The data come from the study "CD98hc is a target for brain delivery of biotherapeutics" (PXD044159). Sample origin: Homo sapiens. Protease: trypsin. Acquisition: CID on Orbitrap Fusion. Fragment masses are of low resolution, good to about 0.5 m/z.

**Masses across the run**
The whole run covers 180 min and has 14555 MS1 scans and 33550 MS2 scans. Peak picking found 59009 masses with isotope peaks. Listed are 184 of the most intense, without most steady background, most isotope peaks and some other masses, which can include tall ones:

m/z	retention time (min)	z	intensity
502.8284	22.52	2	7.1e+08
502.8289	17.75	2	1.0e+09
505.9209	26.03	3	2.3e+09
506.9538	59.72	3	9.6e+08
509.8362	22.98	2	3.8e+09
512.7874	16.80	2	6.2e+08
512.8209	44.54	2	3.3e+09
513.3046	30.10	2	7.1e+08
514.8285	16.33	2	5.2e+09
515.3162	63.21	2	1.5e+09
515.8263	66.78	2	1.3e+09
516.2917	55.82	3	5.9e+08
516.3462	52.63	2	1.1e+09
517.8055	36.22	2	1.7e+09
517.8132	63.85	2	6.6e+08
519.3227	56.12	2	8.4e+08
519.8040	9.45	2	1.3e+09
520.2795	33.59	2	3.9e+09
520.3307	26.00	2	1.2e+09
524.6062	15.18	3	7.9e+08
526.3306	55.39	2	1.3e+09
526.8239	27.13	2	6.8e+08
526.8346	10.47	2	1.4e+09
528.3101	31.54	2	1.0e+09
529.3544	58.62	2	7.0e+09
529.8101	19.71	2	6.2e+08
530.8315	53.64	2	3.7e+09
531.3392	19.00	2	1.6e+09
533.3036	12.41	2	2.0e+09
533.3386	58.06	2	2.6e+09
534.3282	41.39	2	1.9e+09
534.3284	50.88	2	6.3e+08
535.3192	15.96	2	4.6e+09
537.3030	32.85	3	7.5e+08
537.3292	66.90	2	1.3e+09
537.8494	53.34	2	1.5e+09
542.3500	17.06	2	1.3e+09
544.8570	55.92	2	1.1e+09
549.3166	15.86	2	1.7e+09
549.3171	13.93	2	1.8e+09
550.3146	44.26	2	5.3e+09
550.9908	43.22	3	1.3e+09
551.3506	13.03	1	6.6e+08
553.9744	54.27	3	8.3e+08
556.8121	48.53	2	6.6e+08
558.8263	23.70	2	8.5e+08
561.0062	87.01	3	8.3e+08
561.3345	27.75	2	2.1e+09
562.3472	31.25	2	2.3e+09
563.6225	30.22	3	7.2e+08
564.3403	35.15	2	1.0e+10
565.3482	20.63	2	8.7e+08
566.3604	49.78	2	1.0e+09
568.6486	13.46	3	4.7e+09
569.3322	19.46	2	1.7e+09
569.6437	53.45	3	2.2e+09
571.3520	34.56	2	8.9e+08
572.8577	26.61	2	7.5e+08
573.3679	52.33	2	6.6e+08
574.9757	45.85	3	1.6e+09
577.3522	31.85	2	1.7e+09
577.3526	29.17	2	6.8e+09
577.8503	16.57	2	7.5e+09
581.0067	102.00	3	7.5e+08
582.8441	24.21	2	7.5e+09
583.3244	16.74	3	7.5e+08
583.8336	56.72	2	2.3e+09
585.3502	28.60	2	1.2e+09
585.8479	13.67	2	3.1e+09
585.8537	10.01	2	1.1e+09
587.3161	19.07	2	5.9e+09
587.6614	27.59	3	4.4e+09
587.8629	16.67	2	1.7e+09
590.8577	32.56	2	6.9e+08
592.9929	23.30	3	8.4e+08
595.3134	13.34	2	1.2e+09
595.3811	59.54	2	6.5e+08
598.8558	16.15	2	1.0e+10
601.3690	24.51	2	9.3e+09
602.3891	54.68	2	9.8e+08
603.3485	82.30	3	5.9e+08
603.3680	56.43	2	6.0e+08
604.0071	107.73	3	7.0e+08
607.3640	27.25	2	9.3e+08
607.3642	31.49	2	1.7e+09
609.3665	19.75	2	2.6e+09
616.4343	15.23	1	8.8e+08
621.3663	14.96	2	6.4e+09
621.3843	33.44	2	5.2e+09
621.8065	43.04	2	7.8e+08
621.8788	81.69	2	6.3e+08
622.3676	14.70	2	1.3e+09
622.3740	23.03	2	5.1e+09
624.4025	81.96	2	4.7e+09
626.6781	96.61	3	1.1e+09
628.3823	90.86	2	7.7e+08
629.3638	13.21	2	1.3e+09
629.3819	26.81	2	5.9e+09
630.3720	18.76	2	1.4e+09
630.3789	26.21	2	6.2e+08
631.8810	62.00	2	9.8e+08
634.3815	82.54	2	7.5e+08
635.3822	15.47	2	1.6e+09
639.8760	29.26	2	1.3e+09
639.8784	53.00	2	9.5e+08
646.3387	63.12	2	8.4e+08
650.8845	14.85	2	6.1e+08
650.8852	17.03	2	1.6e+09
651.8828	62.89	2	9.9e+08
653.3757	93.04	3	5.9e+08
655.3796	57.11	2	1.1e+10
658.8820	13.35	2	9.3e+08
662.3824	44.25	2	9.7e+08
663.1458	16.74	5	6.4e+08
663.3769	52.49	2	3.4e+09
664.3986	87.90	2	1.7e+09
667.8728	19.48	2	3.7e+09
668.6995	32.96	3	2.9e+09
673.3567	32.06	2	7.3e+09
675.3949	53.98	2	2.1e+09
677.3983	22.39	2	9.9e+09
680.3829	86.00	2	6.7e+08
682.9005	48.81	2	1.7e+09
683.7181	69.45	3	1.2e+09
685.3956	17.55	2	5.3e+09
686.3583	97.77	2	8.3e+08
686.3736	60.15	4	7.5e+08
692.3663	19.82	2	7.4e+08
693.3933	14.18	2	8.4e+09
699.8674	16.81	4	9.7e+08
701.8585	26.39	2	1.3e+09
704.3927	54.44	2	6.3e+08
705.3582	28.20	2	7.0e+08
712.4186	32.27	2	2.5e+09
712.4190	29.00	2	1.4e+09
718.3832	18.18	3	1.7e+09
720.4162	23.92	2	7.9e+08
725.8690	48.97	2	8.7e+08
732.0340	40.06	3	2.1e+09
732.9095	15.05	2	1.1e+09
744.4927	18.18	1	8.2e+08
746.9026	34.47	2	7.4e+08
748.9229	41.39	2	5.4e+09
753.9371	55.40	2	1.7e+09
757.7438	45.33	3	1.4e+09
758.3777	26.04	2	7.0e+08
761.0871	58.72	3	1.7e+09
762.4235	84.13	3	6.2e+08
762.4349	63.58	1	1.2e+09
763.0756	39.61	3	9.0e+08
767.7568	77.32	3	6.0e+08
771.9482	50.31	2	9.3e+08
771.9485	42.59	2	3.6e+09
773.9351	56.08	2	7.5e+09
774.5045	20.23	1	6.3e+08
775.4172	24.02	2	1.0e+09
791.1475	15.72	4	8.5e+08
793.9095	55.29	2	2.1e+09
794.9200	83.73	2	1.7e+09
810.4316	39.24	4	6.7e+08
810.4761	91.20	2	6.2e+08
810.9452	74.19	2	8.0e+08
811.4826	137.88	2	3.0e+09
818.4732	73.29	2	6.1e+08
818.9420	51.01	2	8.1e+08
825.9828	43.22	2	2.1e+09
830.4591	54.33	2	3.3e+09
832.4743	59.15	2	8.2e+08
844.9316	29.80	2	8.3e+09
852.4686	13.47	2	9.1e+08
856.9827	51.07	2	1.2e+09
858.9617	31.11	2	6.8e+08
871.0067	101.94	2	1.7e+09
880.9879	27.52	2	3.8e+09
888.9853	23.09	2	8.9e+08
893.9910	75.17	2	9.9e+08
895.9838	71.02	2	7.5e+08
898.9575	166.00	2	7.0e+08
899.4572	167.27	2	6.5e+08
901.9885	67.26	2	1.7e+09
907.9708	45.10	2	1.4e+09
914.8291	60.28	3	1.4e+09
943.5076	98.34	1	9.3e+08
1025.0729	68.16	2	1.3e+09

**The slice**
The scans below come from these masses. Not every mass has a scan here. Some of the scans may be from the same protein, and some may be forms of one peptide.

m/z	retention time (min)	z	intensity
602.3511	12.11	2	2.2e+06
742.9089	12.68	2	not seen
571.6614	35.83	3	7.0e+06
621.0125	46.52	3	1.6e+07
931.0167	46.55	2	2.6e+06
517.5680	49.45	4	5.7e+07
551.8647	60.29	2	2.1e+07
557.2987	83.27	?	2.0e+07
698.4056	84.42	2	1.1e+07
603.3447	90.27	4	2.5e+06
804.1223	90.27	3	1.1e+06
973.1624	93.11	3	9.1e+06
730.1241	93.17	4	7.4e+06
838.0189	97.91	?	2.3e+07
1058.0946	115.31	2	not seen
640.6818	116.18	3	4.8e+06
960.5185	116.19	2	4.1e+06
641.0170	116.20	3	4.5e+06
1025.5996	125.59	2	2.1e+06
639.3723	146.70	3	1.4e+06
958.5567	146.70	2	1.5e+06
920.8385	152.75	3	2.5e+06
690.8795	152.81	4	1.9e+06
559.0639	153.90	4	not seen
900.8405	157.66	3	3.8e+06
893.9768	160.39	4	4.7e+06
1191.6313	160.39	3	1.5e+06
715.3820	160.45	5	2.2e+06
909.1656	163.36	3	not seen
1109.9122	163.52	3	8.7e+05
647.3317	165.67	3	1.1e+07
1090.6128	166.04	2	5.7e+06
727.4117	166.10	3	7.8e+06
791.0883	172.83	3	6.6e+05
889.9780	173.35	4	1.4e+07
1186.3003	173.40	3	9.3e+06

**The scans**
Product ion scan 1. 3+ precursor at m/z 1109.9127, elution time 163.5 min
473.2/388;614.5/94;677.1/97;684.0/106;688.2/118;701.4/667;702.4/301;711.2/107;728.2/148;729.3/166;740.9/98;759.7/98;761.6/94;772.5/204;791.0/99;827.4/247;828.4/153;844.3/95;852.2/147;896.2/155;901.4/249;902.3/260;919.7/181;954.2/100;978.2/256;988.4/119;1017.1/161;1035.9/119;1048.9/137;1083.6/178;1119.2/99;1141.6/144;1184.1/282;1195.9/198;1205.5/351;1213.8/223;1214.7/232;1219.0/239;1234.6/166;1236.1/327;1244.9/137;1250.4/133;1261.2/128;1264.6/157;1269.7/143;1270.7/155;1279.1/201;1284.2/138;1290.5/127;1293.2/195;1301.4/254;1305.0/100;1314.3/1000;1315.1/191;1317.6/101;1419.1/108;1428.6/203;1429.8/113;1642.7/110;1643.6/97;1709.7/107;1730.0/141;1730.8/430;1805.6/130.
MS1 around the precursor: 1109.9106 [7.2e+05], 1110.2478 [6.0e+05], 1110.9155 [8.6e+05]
Ion assignments:
- 473.2: y2
- 701.4: y4
- 772.5: y5
- 901.4: y6
- 1214.7: y9
- 1642.7: b16
- 1279.1: b25²⁺
- 1314.3: b26²⁺
- 1205.5: b24-H2O²⁺
- 1269.7: b25-H2O²⁺
- 1141.6: a11
- 702.4: y4 isotope
- 1643.6: b16 isotope
Candidate: YTLPPGVDPTQVSSSLSPEGTLTVEAPMPK[TMT6plex]
Confidence: strong, 90%
From: Heat shock protein beta-1 (HSPB1, P04792)

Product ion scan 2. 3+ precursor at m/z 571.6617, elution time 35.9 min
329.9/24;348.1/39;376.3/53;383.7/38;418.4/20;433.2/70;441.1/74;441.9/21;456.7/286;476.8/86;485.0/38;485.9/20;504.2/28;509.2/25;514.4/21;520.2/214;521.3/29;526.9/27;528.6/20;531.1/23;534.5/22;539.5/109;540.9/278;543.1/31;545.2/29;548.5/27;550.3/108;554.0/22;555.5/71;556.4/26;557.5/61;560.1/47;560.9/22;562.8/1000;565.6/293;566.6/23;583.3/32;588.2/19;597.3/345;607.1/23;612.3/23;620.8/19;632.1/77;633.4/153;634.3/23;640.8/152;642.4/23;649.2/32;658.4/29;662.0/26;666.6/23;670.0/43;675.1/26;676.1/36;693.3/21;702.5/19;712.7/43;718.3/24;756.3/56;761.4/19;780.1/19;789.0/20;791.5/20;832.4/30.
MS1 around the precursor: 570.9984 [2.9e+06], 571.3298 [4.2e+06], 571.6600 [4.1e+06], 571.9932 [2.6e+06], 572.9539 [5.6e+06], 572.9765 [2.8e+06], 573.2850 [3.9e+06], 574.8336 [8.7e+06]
Ion assignments:
- 376.3: y1
- 433.2: y2
- 520.2: y3
- 633.4: y4
- 832.4: y6
- 476.8: b8²⁺
- 540.9: b9²⁺
- 597.3: b10²⁺
- 640.8: b11²⁺
- 565.6: parent-H2O³⁺
- 521.3: y3 isotope
- 634.3: y4 isotope
Candidate: [TMT6plex]-GGTLHADAQLSGK[TMT6plex]
Confidence: very strong, 99%
From: Calcium-dependent secretion activator 2 (CADPS2, Q86UW7)

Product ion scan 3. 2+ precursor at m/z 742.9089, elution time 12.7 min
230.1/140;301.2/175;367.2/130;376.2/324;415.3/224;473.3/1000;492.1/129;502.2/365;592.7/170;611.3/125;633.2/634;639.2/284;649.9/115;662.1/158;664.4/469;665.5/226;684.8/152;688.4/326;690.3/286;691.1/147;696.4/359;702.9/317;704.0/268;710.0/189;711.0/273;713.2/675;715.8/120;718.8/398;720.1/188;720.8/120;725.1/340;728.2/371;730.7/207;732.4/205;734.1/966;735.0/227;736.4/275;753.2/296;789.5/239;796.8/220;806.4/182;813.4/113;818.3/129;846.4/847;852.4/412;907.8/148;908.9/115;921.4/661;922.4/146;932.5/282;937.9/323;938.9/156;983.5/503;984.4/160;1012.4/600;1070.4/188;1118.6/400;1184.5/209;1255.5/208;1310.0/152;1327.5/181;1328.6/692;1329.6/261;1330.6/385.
Ion assignments:
- 376.2: y1
- 473.3: y2
- 633.2: y3
- 732.4: y4
- 789.5: y5
- 846.4: y6
- 983.5: y7
- 492.1: y7²⁺
- 1070.4: y8
- 1184.5: y9
- 592.7: y9²⁺
- 301.2: b1
- 415.3: b2
- 502.2: b3
- 639.2: b4
- 696.4: b5
- 852.4: b7
- 1012.4: b8
- 611.3: a4
- 734.1: parent-H2O²⁺
- 984.4: y7 isotope
Candidate: [TMT6plex]-ANSHGGVC[Carbamidomethyl]PK[TMT6plex]
Confidence: very strong, 99%
From: Disintegrin and metalloproteinase domain-containing protein 17 (ADAM17, P78536)

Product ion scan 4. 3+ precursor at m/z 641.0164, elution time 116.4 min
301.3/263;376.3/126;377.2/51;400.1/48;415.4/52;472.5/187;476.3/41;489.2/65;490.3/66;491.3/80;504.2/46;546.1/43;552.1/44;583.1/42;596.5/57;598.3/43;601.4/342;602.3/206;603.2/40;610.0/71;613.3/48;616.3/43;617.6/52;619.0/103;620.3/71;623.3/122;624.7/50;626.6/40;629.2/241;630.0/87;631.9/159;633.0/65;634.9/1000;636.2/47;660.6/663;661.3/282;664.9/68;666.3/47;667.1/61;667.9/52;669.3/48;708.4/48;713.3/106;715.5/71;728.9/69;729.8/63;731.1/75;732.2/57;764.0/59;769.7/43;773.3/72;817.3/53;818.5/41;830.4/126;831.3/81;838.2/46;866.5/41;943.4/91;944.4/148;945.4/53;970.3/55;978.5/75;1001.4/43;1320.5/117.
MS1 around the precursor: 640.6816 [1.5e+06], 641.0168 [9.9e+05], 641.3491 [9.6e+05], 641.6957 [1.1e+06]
Ion assignments:
- 376.3: y1
- 504.2: y2
- 601.4: y3
- 817.3: y5
- 489.2: y6²⁺
- 1320.5: y9
- 661.3: y9²⁺
- 830.4: b6
- 943.4: b7
- 472.5: b7²⁺
- 610.0: b9²⁺
- 660.6: b10²⁺
- 713.3: b5-H2O
- 301.3: y3²⁺ or b1
- 634.9: parent-H2O³⁺
- 831.3: b6 isotope
Candidate: [TMT6plex]-ADIAMVIC[Carbamidomethyl]DTPQK[TMT6plex] with an M+1 precursor
Confidence: strong, 95%
From: Long-chain-fatty-acid--CoA ligase 5 (ACSL5, Q9ULC5)

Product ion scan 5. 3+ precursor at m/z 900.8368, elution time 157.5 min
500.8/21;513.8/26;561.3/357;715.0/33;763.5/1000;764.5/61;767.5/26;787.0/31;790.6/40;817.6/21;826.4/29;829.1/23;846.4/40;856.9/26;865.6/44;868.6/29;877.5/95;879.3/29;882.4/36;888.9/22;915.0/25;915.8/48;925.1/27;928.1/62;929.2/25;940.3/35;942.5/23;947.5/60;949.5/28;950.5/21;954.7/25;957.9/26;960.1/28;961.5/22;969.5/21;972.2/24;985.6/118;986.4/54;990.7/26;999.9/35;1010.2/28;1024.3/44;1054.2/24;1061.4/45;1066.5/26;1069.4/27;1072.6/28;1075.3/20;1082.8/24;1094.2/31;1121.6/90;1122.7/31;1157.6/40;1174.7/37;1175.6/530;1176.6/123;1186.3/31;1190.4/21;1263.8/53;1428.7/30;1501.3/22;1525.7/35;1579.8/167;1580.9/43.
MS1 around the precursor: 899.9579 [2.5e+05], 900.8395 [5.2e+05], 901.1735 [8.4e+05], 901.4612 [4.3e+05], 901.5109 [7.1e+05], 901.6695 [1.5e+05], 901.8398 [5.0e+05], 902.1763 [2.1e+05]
Ion assignments:
- 826.4: y7
- 1121.6: y10
- 561.3: y10²⁺
- 1428.7: y13
- 715.0: y13²⁺
- 1525.7: y14
- 763.5: y14²⁺
- 829.1: y15²⁺
- 877.5: y16²⁺
- 928.1: y17²⁺
- 846.4: b6
- 947.5: b7
- 1175.6: b9
- 1579.8: b13
- 1122.7: y10 isotope
- 1176.6: b9 isotope
- 1580.9: b13 isotope
Candidate: [TMT6plex]-VPPPPETPMPPPLPPTPDQVIVR
Confidence: strong, 90%
From: Splicing factor 3A subunit 1 (SF3A1, Q15459)

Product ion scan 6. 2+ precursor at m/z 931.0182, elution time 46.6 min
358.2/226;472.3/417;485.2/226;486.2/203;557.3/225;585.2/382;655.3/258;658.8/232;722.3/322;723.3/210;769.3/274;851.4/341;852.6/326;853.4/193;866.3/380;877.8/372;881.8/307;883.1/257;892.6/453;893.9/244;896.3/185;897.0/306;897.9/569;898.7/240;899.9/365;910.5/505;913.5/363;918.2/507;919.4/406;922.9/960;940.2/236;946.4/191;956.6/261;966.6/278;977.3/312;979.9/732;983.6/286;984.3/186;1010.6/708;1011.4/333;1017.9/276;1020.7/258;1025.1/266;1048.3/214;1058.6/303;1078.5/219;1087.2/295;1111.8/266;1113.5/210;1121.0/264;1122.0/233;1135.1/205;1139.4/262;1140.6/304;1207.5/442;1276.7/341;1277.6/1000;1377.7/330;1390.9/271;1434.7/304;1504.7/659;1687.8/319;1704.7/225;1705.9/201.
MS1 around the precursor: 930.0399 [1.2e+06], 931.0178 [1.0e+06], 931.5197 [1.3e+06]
Ion assignments:
- 485.2: y5
- 655.3: y7
- 1010.6: y10
- 1276.7: y12
- 358.2: b1
- 472.3: b2
- 585.2: b3
- 722.3: b4
- 851.4: b5
- 1078.5: b7
- 557.3: a3
- 1011.4: y10 isotope
Candidate: [TMT6plex]-QNLHENLQGLGPGVR
Confidence: very strong, 99%
From: Paladin (PALD1, Q9ULE6)

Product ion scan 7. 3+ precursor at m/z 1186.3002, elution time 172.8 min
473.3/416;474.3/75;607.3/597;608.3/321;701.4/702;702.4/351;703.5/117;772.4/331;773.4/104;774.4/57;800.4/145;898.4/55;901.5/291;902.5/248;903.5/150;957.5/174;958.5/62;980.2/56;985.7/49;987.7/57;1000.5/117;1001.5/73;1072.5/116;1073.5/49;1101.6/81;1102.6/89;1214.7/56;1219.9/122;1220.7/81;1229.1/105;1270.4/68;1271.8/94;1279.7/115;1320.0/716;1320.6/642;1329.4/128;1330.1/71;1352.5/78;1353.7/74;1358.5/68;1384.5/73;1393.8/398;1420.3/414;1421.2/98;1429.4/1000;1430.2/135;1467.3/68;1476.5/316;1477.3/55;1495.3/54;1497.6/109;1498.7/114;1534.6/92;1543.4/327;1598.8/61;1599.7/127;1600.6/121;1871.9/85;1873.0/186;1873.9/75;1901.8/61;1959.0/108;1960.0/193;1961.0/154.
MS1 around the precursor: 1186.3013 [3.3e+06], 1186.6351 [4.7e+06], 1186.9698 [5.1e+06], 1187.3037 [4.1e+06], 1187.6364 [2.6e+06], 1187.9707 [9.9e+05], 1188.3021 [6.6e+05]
Relative to scan 1, this peptide measures about 229.16 Da heavier. Shared peaks include that scan's y2, y4, y5, y6 and y9. Moved by the same mass: that scan's b16 to 1871.9.
Ion assignments:
- 473.3: y2
- 701.4: y4
- 772.4: y5
- 901.5: y6
- 1000.5: y7
- 1101.6: y8
- 1214.7: y9
- 1598.8: y13
- 607.3: b3
- 957.5: b7
- 1072.5: b8
- 1871.9: b16
- 1959.0: b17
- 980.2: b17²⁺
- 1229.1: b22²⁺
- 1270.4: b23-H2O²⁺
- 1320.0: b24-H2O²⁺
- 474.3: y2 isotope
- 702.4: y4 isotope
- 773.4: y5 isotope
- 958.5: b7 isotope
- 1001.5: y7 isotope
- 1073.5: b8 isotope
Candidate: [TMT6plex]-YTLPPGVDPTQVSSSLSPEGTLTVEAPMPK[TMT6plex]
Confidence: strong, 90%
From: Heat shock protein beta-1 (HSPB1, P04792)

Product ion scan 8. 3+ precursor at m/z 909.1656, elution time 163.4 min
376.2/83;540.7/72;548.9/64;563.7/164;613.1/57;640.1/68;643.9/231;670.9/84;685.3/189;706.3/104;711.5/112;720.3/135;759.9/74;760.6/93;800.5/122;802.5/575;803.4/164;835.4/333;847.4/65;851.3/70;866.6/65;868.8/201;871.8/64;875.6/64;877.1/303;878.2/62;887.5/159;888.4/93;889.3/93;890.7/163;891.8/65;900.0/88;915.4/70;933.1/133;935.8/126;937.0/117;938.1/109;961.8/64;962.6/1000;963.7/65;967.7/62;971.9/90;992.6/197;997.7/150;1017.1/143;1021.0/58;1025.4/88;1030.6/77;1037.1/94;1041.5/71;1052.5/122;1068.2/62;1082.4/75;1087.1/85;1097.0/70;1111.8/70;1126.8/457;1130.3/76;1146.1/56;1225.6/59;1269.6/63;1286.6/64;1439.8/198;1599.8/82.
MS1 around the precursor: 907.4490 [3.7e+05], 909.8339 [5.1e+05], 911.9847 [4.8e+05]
Ion assignments:
- 376.2: y1
- 802.5: y5
- 915.4: y6
- 1126.8: y8
- 1286.6: y9
- 643.9: y9²⁺
- 1021.0: y16²⁺
- 685.3: b5
- 997.7: b8
- 1225.6: b10
- 670.9: b11²⁺
- 1439.8: b12
- 720.3: b12²⁺
- 1599.8: b13
- 800.5: b13²⁺
- 962.6: b16²⁺
- 1269.6: y9-NH3
- 711.5: b12-H2O²⁺
- 803.4: y5 isotope
Candidate: [TMT6plex]-AALSLPTNVEDVC[Carbamidomethyl]PNIPSLEK[TMT6plex]
Confidence: strong, 90%
From: Ryanodine receptor 2 (RYR2, Q92736)

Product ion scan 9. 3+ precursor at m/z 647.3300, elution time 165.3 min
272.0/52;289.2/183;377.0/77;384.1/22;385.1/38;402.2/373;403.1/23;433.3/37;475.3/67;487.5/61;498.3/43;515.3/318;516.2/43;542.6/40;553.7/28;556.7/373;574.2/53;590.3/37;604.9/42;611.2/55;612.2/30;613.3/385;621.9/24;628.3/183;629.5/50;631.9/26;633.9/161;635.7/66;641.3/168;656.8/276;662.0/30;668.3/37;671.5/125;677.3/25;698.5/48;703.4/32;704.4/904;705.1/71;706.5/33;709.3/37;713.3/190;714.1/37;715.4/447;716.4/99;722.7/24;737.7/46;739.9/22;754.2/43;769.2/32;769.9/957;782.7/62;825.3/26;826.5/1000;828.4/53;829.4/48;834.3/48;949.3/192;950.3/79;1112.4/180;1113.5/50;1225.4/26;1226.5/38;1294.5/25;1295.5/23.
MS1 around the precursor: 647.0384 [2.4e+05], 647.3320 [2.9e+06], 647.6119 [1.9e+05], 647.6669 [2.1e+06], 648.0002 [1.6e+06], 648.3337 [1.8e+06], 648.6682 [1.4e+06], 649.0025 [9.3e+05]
Ion assignments: no assignments
Candidate: none found

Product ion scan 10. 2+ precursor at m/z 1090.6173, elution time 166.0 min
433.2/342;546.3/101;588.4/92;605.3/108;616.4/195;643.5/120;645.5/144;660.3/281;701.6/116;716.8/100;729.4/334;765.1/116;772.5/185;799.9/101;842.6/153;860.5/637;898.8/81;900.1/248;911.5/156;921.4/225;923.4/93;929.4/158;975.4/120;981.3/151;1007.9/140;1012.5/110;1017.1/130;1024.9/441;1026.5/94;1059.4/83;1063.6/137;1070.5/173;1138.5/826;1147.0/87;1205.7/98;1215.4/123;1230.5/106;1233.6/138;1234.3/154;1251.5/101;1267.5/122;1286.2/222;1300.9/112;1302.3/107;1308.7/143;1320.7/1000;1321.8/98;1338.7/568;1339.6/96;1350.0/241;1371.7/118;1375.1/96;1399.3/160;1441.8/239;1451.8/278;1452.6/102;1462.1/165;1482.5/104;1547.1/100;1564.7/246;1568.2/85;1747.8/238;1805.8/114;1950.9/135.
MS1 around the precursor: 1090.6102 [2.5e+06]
Ion assignments:
- 433.2: y2
- 546.3: y3
- 660.3: y4
- 860.5: y6
- 975.4: y7
- 1138.5: y8
- 1251.5: y9
- 1338.7: y10
- 1451.8: y11
- 1564.7: y12
- 616.4: b4
- 729.4: b5
- 842.6: b6
- 929.4: b7
- 1205.7: b9
- 1320.7: b10
- 1747.8: b14
- 772.5: y5-NH3
- 1233.6: y9-H2O
- 911.5: b7-H2O
- 588.4: a4
- 701.6: a5
- 1321.8: b10 isotope
- 1339.6: y10 isotope
Candidate: [TMT6plex]-SGIEILSLYDAENLGK[TMT6plex]
Confidence: very strong, 99%
From: Long-chain-fatty-acid--CoA ligase 5 (ACSL5, Q9ULC5)

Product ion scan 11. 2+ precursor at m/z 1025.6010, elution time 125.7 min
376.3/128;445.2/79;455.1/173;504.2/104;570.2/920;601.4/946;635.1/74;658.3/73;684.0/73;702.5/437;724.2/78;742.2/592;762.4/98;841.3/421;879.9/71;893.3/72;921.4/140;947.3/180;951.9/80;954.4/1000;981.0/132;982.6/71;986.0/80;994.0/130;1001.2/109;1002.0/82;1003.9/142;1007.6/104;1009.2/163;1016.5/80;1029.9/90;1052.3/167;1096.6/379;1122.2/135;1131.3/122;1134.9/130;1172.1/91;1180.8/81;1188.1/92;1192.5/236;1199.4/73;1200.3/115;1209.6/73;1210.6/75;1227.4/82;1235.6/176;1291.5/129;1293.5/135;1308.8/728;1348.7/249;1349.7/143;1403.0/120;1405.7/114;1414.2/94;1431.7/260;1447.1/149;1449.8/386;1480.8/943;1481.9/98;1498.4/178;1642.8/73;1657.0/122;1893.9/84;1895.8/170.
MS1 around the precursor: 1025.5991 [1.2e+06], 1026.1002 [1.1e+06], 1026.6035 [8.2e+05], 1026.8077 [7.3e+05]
Ion assignments:
- 376.3: y1
- 504.2: y2
- 601.4: y3
- 702.5: y4
- 1096.6: y8
- 1209.6: y9
- 1308.8: y10
- 1480.8: y12
- 455.1: b2
- 570.2: b3
- 742.2: b5
- 841.3: b6
- 954.4: b7
- 1235.6: b10
- 1348.7: b11
- 1449.8: b12
- 1007.6: y7-H2O
- 1405.7: y11-H2O
- 724.2: b5-H2O
- 1431.7: b12-H2O
- 1016.5: parent-H2O²⁺
- 1349.7: b11 isotope
- 1481.9: y12 isotope
Candidate: [TMT6plex]-PQDGDVIAPLITPQK[TMT6plex]
Confidence: very strong, 98%
From: Deoxynucleoside triphosphate triphosphohydrolase SAMHD1 (SAMHD1, Q9Y3Z3)

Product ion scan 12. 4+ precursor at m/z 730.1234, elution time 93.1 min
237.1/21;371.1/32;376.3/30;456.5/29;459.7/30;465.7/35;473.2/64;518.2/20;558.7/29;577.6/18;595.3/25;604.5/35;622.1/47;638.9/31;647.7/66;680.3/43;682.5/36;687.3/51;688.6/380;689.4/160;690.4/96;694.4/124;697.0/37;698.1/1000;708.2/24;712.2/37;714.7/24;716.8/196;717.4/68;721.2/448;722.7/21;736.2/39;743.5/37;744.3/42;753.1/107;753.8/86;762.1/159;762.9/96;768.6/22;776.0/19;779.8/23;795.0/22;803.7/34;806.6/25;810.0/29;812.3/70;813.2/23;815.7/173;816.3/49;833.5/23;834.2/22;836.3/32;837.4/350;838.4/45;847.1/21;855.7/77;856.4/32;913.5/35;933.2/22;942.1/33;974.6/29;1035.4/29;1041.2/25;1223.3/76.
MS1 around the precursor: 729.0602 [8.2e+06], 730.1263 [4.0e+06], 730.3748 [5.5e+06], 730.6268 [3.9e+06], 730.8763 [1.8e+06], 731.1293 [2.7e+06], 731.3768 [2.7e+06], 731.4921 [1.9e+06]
Ion assignments:
- 376.3: y1
- 473.2: y2
- 698.1: y12²⁺
- 762.1: y13²⁺
- 913.5: y16²⁺
- 942.1: y17²⁺
- 1041.2: y19²⁺
- 694.4: y19³⁺
- 837.4: b5
- 1035.4: b7
- 1223.3: b22²⁺
- 838.4: b5 isotope
Candidate: [TMT6plex]-MSLEFPTGDSTQPNGGLSHTGTPK[TMT6plex]
Confidence: strong, 90%
From: Endophilin-A1 (SH3GL2, Q99962)

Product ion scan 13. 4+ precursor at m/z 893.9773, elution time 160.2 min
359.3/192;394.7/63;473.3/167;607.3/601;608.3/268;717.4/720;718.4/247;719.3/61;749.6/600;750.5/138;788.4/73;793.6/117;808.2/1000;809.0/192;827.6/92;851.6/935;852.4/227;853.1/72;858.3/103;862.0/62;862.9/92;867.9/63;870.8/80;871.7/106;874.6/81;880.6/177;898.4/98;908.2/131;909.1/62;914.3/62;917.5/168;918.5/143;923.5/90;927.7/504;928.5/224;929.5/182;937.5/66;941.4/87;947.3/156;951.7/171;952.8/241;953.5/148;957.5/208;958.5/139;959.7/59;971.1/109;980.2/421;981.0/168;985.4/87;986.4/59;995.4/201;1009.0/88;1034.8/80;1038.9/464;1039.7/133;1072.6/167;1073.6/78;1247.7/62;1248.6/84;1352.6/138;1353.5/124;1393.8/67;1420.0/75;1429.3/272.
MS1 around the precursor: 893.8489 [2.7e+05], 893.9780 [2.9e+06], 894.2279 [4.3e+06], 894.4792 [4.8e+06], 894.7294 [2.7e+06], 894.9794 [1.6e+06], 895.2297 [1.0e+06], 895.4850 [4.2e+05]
Relative to scan 7, the neutral mass is about 16.00 Da heavier. Shared peaks include scan 7's b3, b7, b8, b17²⁺ and y2. Moved by the same mass: that scan's y4 to 717.4, y5 to 788.4, y6 to 917.5.
Ion assignments:
- 473.3: y2
- 717.4: y4
- 788.4: y5
- 394.7: y5²⁺
- 917.5: y6
- 808.2: y13²⁺
- 851.6: y14²⁺
- 908.2: y15²⁺
- 951.7: y16²⁺
- 995.4: y17²⁺
- 1038.9: y18²⁺
- 607.3: b3
- 957.5: b7
- 1072.6: b8
- 749.6: b12²⁺
- 980.2: b17²⁺
- 927.7: b16-H2O²⁺
- 971.1: b17-H2O²⁺
- 359.3: y4²⁺ or y1-NH3
- 608.3: b3 isotope
- 718.4: y4 isotope
- 958.5: b7 isotope
- 1073.6: b8 isotope
Candidate: [TMT6plex]-YTLPPGVDPTQVSSSLSPEGTLTVEAPM[Oxidation]PK[TMT6plex]
Confidence: strong, 90%
From: Heat shock protein beta-1 (HSPB1, P04792)

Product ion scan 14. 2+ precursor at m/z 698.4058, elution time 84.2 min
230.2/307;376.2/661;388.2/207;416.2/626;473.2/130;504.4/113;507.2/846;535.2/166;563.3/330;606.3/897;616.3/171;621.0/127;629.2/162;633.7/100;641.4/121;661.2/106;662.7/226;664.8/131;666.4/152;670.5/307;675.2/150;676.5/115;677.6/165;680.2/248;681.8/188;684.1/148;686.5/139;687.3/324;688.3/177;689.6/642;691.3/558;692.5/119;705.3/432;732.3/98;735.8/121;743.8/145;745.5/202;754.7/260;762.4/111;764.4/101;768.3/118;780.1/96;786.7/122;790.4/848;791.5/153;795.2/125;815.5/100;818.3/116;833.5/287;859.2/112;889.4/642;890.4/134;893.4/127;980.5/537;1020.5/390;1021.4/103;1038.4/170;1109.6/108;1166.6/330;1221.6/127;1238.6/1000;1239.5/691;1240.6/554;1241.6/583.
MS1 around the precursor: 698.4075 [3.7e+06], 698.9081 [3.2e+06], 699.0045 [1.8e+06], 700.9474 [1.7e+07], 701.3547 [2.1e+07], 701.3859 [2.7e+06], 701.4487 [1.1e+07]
Ion assignments:
- 376.2: y1
- 507.2: y2
- 606.3: y3
- 705.3: y4
- 833.5: y5
- 980.5: y6
- 1109.6: y7
- 416.2: b2
- 563.3: b3
- 691.3: b4
- 790.4: b5
- 889.4: b6
- 1020.5: b7
- 815.5: y5-H2O
- 388.2: a2
- 535.2: a3
- 762.4: a5
- 689.6: parent-H2O²⁺
- 692.5: b4 isotope
- 791.5: b5 isotope
- 890.4: b6 isotope
- 1021.4: b7 isotope
Candidate: [TMT6plex]-GEFQVVMK[TMT6plex]
Confidence: very strong, 99%
From: Paladin (PALD1, Q9ULE6)

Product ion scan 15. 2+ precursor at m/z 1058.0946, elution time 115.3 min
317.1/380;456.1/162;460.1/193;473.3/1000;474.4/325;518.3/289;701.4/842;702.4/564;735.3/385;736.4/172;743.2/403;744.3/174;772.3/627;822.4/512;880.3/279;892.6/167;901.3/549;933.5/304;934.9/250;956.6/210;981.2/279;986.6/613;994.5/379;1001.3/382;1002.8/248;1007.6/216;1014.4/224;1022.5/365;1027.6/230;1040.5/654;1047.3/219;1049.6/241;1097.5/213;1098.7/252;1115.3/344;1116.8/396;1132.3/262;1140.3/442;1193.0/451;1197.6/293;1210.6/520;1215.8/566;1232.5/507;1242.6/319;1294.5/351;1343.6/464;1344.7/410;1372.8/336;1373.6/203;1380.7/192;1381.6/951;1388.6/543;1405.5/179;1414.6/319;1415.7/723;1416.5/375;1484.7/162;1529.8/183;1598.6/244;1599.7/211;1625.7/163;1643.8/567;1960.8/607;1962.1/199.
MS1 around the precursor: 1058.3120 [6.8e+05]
Compared with scan 1, this peptide measures about 1212.54 Da lighter. The peaks in common include that scan's y2, y4 and y5.
Ion assignments:
- 473.3: y2
- 701.4: y4
- 772.3: y5
- 1372.8: y11
- 1598.6: y13
- 317.1: b1
- 743.2: b5
- 1014.4: b8
- 1343.6: b11
- 1414.6: b12
- 456.1: y2-NH3
- 1197.6: y9-NH3
- 1484.7: y12-NH3
- 1097.5: b9-H2O
- 1625.7: b14-NH3
- 901.3: y6 or b7
- 474.4: y2 isotope
- 744.3: b5 isotope
- 1344.7: b11 isotope
- 1373.6: y11 isotope
- 1599.7: y13 isotope
Candidate: [TMT6plex]-SLSPEGTLTVEAPMPK[TMT6plex]
Confidence: very strong, 99%
From: Heat shock protein beta-1 (HSPB1, P04792)

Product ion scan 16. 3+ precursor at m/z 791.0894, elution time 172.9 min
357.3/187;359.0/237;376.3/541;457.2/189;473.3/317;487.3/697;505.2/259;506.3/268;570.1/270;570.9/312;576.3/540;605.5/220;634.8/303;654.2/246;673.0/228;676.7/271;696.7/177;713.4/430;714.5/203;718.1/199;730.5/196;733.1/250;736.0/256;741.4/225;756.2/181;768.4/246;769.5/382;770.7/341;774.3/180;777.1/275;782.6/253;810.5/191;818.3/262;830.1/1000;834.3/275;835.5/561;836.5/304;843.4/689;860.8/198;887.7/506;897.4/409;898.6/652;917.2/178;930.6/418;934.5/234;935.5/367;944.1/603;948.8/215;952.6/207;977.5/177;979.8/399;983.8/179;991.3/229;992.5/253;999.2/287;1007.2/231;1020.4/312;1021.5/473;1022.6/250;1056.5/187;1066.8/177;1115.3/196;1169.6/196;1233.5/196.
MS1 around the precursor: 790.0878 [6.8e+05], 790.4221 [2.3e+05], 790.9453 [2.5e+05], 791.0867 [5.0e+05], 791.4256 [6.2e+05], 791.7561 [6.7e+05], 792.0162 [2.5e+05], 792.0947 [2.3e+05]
Ion assignments:
- 376.3: y1
- 505.2: y2
- 576.3: y3
- 713.4: y4
- 357.3: y4²⁺
- 457.2: y6²⁺
- 769.5: y11²⁺
- 1007.2: y15²⁺
- 834.3: b5
- 1020.4: b6
- 830.1: b12²⁺
- 898.6: b13²⁺
- 714.5: y4 isotope
Candidate: [TMT6plex]-EAFAWWPDLLAEHAEK[TMT6plex]
Confidence: very strong, 99%
From: Calcium-dependent secretion activator 2 (CADPS2, Q86UW7)

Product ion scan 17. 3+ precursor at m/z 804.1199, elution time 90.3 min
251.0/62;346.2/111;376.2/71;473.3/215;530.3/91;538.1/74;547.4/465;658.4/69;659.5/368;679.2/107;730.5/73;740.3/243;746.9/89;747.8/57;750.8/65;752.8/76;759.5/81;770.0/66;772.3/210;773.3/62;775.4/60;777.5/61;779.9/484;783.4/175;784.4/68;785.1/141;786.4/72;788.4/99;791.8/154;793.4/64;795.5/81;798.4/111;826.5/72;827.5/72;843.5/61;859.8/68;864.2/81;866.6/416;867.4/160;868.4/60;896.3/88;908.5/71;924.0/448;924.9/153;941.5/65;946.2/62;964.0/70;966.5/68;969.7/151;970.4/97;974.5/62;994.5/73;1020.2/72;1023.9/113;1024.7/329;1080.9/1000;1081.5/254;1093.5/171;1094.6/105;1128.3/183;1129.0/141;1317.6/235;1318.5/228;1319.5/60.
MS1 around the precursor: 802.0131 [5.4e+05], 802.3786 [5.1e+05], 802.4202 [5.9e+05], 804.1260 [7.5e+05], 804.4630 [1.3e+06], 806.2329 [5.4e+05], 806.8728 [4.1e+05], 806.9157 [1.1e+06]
Ion assignments:
- 376.2: y1
- 473.3: y2
- 1317.6: y9
- 659.5: y9²⁺
- 866.6: y11²⁺
- 924.0: y12²⁺
- 1023.9: y14²⁺
- 1080.9: y15²⁺
- 251.0: b2
- 679.2: b6
- 1093.5: b8
- 547.4: b8²⁺
- 788.4: b12²⁺
- 896.3: b14²⁺
- 969.7: b15²⁺
- 1128.3: y16-H2O²⁺
- 346.2: b3-H2O
- 798.4: parent-H2O³⁺
- 1094.6: b8 isotope
- 1318.5: y9 isotope
Candidate: HIITVDGK[TMT6plex]PPTWSEFPK[TMT6plex]
Confidence: very strong, 99%
From: Fatty acid CoA ligase Acsl3 (ACSL3, O95573)

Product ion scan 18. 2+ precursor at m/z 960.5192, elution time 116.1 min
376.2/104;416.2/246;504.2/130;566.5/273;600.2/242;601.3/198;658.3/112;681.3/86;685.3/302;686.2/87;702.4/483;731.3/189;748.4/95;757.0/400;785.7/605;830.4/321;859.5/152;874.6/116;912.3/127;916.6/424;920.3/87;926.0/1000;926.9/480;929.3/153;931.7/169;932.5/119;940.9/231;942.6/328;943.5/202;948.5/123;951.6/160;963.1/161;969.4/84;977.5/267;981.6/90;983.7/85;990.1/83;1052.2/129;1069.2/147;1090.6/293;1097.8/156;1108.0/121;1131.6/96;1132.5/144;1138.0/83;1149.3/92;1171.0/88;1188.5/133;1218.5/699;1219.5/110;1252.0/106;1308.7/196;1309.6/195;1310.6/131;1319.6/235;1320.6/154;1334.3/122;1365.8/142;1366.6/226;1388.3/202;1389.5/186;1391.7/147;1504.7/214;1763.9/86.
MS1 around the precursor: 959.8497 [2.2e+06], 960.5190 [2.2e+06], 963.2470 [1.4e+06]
Ion assignments:
- 376.2: y1
- 504.2: y2
- 702.4: y4
- 977.5: y6
- 1090.6: y7
- 1320.6: y9
- 1391.7: y10
- 1504.7: y11
- 416.2: b2
- 600.2: b4
- 731.3: b5
- 830.4: b6
- 943.5: b7
- 1218.5: b9
- 1319.6: b10
- 685.3: y4-NH3
- 951.6: parent-H2O²⁺
- 686.2: y4-NH3 isotope
- 1219.5: b9 isotope
Candidate: [TMT6plex]-ADIAMVIC[Carbamidomethyl]DTPQK[TMT6plex]
Confidence: very strong, 99%
From: Long-chain-fatty-acid--CoA ligase 5 (ACSL5, Q9ULC5)

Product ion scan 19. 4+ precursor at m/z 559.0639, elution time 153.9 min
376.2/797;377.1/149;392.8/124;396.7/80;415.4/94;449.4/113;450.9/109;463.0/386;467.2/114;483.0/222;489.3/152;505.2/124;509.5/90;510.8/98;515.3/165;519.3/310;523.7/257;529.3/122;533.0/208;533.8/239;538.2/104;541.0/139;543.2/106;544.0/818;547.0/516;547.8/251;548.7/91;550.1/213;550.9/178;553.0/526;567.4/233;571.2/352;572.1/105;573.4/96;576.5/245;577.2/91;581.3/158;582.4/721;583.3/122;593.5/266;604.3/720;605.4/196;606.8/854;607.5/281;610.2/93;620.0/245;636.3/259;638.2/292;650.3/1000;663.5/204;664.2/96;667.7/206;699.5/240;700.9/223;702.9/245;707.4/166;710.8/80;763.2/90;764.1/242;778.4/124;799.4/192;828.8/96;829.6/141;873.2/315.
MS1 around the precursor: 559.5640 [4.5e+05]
Ion assignments:
- 376.2: y1
- 489.3: y2
- 636.3: y3
- 707.4: y4
- 567.4: y8²⁺
- 702.9: y11²⁺
- 604.3: b4
- 515.3: b8²⁺
- 607.5: b10²⁺
- 699.5: b12²⁺
- 764.1: b13²⁺
- 799.4: b14²⁺
- 873.2: b15²⁺
- 377.1: y1 isotope
- 605.4: b4 isotope
Candidate: [TMT6plex]-GPGYPQAEALLAEAM[Oxidation]LK[TMT6plex]
Confidence: very strong, 99%
From: Endophilin-A1 (SH3GL2, Q99962)

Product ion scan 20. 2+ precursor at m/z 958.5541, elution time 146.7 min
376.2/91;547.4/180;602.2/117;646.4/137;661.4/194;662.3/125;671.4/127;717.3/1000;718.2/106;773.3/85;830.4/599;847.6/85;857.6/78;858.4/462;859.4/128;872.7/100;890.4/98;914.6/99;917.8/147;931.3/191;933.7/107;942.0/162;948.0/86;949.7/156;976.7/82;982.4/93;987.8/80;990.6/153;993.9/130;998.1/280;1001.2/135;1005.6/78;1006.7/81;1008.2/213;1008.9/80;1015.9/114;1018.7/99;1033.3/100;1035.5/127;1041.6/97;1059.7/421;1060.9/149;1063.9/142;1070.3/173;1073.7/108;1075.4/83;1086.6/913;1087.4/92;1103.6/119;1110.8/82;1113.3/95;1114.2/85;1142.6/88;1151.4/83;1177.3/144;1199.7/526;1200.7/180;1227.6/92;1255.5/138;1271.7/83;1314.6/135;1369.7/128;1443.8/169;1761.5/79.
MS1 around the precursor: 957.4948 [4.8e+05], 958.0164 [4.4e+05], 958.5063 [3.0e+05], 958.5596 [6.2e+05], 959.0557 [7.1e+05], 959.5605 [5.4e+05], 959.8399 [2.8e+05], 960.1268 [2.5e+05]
Ion assignments:
- 376.2: y1
- 547.4: y3
- 646.4: y4
- 890.4: y6
- 1086.6: y8
- 1199.7: y9
- 1314.6: y10
- 1443.8: y11
- 602.2: b4
- 717.3: b5
- 830.4: b6
- 1369.7: b11
- 949.7: parent-H2O²⁺
- 718.2: b5 isotope
- 1087.4: y8 isotope
- 1200.7: y9 isotope
Candidate: [TMT6plex]-GSVEDIPVMLVGNK[TMT6plex]
Confidence: very strong, 99%
From: GTP-binding protein Di-Ras1 (DIRAS1, O95057)

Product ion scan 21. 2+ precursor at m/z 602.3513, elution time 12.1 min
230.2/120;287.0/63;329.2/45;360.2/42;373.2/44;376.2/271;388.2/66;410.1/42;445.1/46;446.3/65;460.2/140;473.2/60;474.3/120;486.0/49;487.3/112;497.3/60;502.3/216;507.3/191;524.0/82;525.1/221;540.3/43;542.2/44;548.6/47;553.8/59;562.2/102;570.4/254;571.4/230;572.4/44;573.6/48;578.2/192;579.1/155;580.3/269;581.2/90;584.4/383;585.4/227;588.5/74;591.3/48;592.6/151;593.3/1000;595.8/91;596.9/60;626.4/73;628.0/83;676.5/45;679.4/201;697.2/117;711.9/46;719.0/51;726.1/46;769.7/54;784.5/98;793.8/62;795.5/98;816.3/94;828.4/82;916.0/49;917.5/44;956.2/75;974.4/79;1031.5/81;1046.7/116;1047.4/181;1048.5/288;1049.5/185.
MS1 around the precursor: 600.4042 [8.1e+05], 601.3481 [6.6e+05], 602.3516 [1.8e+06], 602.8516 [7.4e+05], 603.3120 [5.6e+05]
Ion assignments:
- 376.2: y1
- 578.2: y3
- 679.4: y4
- 816.3: y5
- 917.5: y6
- 287.0: b1
- 388.2: b2
- 525.1: b3
- 626.4: b4
- 697.2: b5
- 828.4: b6
- 360.2: a2
- 497.3: a3
- 507.3: y2 or b3-H2O
- 593.3: parent-H2O²⁺
Candidate: [TMT6plex]-GTHTAMK[TMT6plex]
Confidence: very strong, 99%
From: Electron transfer flavoprotein-ubiquinone oxidoreductase, mitochondrial (ETFDH, Q16134)

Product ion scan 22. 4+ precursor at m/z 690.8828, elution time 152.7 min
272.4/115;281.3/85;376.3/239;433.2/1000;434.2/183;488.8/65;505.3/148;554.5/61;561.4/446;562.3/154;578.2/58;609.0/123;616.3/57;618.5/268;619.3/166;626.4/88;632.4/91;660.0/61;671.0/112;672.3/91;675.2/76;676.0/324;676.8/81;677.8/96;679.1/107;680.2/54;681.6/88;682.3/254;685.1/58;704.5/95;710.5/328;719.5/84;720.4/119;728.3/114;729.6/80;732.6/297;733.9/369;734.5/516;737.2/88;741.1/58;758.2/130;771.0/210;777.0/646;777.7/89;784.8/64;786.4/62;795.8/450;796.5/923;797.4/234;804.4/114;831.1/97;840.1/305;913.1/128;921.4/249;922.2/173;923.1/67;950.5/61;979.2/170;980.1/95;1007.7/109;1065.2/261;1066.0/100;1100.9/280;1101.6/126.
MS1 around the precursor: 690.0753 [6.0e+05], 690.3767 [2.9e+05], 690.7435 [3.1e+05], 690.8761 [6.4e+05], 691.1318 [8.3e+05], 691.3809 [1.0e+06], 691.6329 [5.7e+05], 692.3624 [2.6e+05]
Ion assignments:
- 376.3: y1
- 433.2: y2
- 561.4: y3
- 281.3: y3²⁺
- 632.4: y4
- 804.4: y6
- 505.3: b7²⁺
- 618.5: b9²⁺
- 676.0: b10²⁺
- 732.6: b11²⁺
- 796.5: b12²⁺
- 840.1: b13²⁺
- 921.4: b14²⁺
- 979.2: b15²⁺
- 1007.7: b16²⁺
- 1065.2: b17²⁺
- 1100.9: b18²⁺
- 786.4: y6-H2O
- 831.1: b13-H2O²⁺
- 434.2: y2 isotope
- 562.3: y3 isotope
Candidate: [TMT6plex]-IYPHGLVLLDLQSYDGDAQGK[TMT6plex]
Confidence: very strong, 99%
From: Spermine synthase (SMS, P52788)

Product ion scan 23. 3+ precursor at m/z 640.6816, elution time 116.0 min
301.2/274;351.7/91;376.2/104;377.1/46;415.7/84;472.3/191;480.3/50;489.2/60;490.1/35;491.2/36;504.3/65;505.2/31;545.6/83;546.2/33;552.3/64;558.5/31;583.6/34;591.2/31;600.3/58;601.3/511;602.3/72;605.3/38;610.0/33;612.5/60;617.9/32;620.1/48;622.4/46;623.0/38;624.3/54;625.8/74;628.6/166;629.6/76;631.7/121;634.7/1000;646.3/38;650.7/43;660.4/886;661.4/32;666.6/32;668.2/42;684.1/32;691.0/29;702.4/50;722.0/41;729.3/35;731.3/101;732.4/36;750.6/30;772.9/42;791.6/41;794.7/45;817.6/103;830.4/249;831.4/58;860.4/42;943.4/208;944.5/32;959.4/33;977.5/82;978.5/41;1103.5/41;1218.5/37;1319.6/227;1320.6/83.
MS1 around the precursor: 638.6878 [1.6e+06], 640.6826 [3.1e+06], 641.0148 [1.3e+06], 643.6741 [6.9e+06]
Same neutral mass as scan 18, in a different charge state and at about the same time. The peaks in common include that scan's b6, b7, b9, b10, y1, y2, y4 and y6.
Ion assignments:
- 376.2: y1
- 504.3: y2
- 601.3: y3
- 702.4: y4
- 351.7: y4²⁺
- 817.6: y5
- 977.5: y6
- 489.2: y6²⁺
- 545.6: y7²⁺
- 600.3: b4
- 731.3: b5
- 830.4: b6
- 415.7: b6²⁺
- 943.4: b7
- 472.3: b7²⁺
- 1103.5: b8
- 552.3: b8²⁺
- 1218.5: b9
- 1319.6: b10
- 660.4: b10²⁺
- 772.9: b12²⁺
- 959.4: y6-H2O
- 301.2: b1 or y3²⁺
- 634.7: parent-H2O³⁺
- 602.3: y3 isotope
- 732.4: b5 isotope
- 831.4: b6 isotope
- 944.5: b7 isotope
- 978.5: y6 isotope
Candidate: [TMT6plex]-ADIAMVIC[Carbamidomethyl]DTPQK[TMT6plex]
Confidence: very strong, 99%
From: Long-chain-fatty-acid--CoA ligase 5 (ACSL5, Q9ULC5)

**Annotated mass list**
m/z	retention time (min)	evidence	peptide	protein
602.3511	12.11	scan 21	[TMT6plex]-GTHTAMK[TMT6plex]	ETFDH
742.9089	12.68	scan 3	[TMT6plex]-ANSHGGVC[Carbamidomethyl]PK[TMT6plex]	ADAM17
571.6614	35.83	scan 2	[TMT6plex]-GGTLHADAQLSGK[TMT6plex]	CADPS2
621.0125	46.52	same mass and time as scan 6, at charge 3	[TMT6plex]-QNLHENLQGLGPGVR	PALD1
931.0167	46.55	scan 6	[TMT6plex]-QNLHENLQGLGPGVR	PALD1
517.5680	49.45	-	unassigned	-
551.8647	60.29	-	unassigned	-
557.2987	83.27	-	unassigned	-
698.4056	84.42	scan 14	[TMT6plex]-GEFQVVMK[TMT6plex]	PALD1
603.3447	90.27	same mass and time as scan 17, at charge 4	HIITVDGK[TMT6plex]PPTWSEFPK[TMT6plex]	ACSL3
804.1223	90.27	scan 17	HIITVDGK[TMT6plex]PPTWSEFPK[TMT6plex]	ACSL3
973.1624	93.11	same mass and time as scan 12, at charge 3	[TMT6plex]-MSLEFPTGDSTQPNGGLSHTGTPK[TMT6plex]	SH3GL2
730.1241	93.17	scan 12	[TMT6plex]-MSLEFPTGDSTQPNGGLSHTGTPK[TMT6plex]	SH3GL2
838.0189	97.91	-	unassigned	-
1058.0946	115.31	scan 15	[TMT6plex]-SLSPEGTLTVEAPMPK[TMT6plex]	HSPB1
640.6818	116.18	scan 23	[TMT6plex]-ADIAMVIC[Carbamidomethyl]DTPQK[TMT6plex]	ACSL5
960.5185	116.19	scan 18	[TMT6plex]-ADIAMVIC[Carbamidomethyl]DTPQK[TMT6plex]	ACSL5
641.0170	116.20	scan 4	[TMT6plex]-ADIAMVIC[Carbamidomethyl]DTPQK[TMT6plex] with an M+1 precursor	ACSL5
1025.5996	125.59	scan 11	[TMT6plex]-PQDGDVIAPLITPQK[TMT6plex]	SAMHD1
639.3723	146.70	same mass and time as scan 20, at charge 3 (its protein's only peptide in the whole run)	[TMT6plex]-GSVEDIPVMLVGNK[TMT6plex]	DIRAS1 (rests on one peptide)
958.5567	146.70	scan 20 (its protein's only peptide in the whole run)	[TMT6plex]-GSVEDIPVMLVGNK[TMT6plex]	DIRAS1 (rests on one peptide)
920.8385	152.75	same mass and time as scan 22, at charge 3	[TMT6plex]-IYPHGLVLLDLQSYDGDAQGK[TMT6plex]	SMS
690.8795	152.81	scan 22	[TMT6plex]-IYPHGLVLLDLQSYDGDAQGK[TMT6plex]	SMS
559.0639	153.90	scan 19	[TMT6plex]-GPGYPQAEALLAEAM[Oxidation]LK[TMT6plex]	SH3GL2
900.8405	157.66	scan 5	[TMT6plex]-VPPPPETPMPPPLPPTPDQVIVR	SF3A1
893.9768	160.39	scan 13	[TMT6plex]-YTLPPGVDPTQVSSSLSPEGTLTVEAPM[Oxidation]PK[TMT6plex]	HSPB1
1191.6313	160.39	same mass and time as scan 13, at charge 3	[TMT6plex]-YTLPPGVDPTQVSSSLSPEGTLTVEAPM[Oxidation]PK[TMT6plex]	HSPB1
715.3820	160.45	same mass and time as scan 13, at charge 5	[TMT6plex]-YTLPPGVDPTQVSSSLSPEGTLTVEAPM[Oxidation]PK[TMT6plex]	HSPB1
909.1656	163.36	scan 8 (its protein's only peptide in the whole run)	[TMT6plex]-AALSLPTNVEDVC[Carbamidomethyl]PNIPSLEK[TMT6plex]	RYR2 (rests on one peptide)
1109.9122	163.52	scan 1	YTLPPGVDPTQVSSSLSPEGTLTVEAPMPK[TMT6plex]	HSPB1
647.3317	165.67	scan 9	unassigned	-
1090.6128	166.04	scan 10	[TMT6plex]-SGIEILSLYDAENLGK[TMT6plex]	ACSL5
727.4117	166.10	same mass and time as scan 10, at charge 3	[TMT6plex]-SGIEILSLYDAENLGK[TMT6plex]	ACSL5
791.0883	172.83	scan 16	[TMT6plex]-EAFAWWPDLLAEHAEK[TMT6plex]	CADPS2
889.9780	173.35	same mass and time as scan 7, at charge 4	[TMT6plex]-YTLPPGVDPTQVSSSLSPEGTLTVEAPMPK[TMT6plex]	HSPB1
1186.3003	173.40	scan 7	[TMT6plex]-YTLPPGVDPTQVSSSLSPEGTLTVEAPMPK[TMT6plex]	HSPB1

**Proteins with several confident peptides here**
- Scans 1, 7, 13 and 15: 2 peptides of Heat shock protein beta-1 (HSPB1, P04792). These scans cover residues 142-171 of its 205 residues.
- Scans 2 and 16: 2 peptides of Calcium-dependent secretion activator 2 (CADPS2, Q86UW7). These scans cover residues 608-620 and 863-878 of its 1296 residues.
- Scans 4, 10, 18 and 23: 2 peptides of Long-chain-fatty-acid--CoA ligase 5 (ACSL5, Q9ULC5). These scans cover residues 178-190 and 226-241 of its 683 residues.
- Scans 6 and 14: 2 peptides of Paladin (PALD1, Q9ULE6). These scans cover residues 186-200 and 704-711 of its 856 residues.
- Scans 12 and 19: 2 peptides of Endophilin-A1 (SH3GL2, Q99962). These scans cover residues 83-99 and 261-284 of its 352 residues.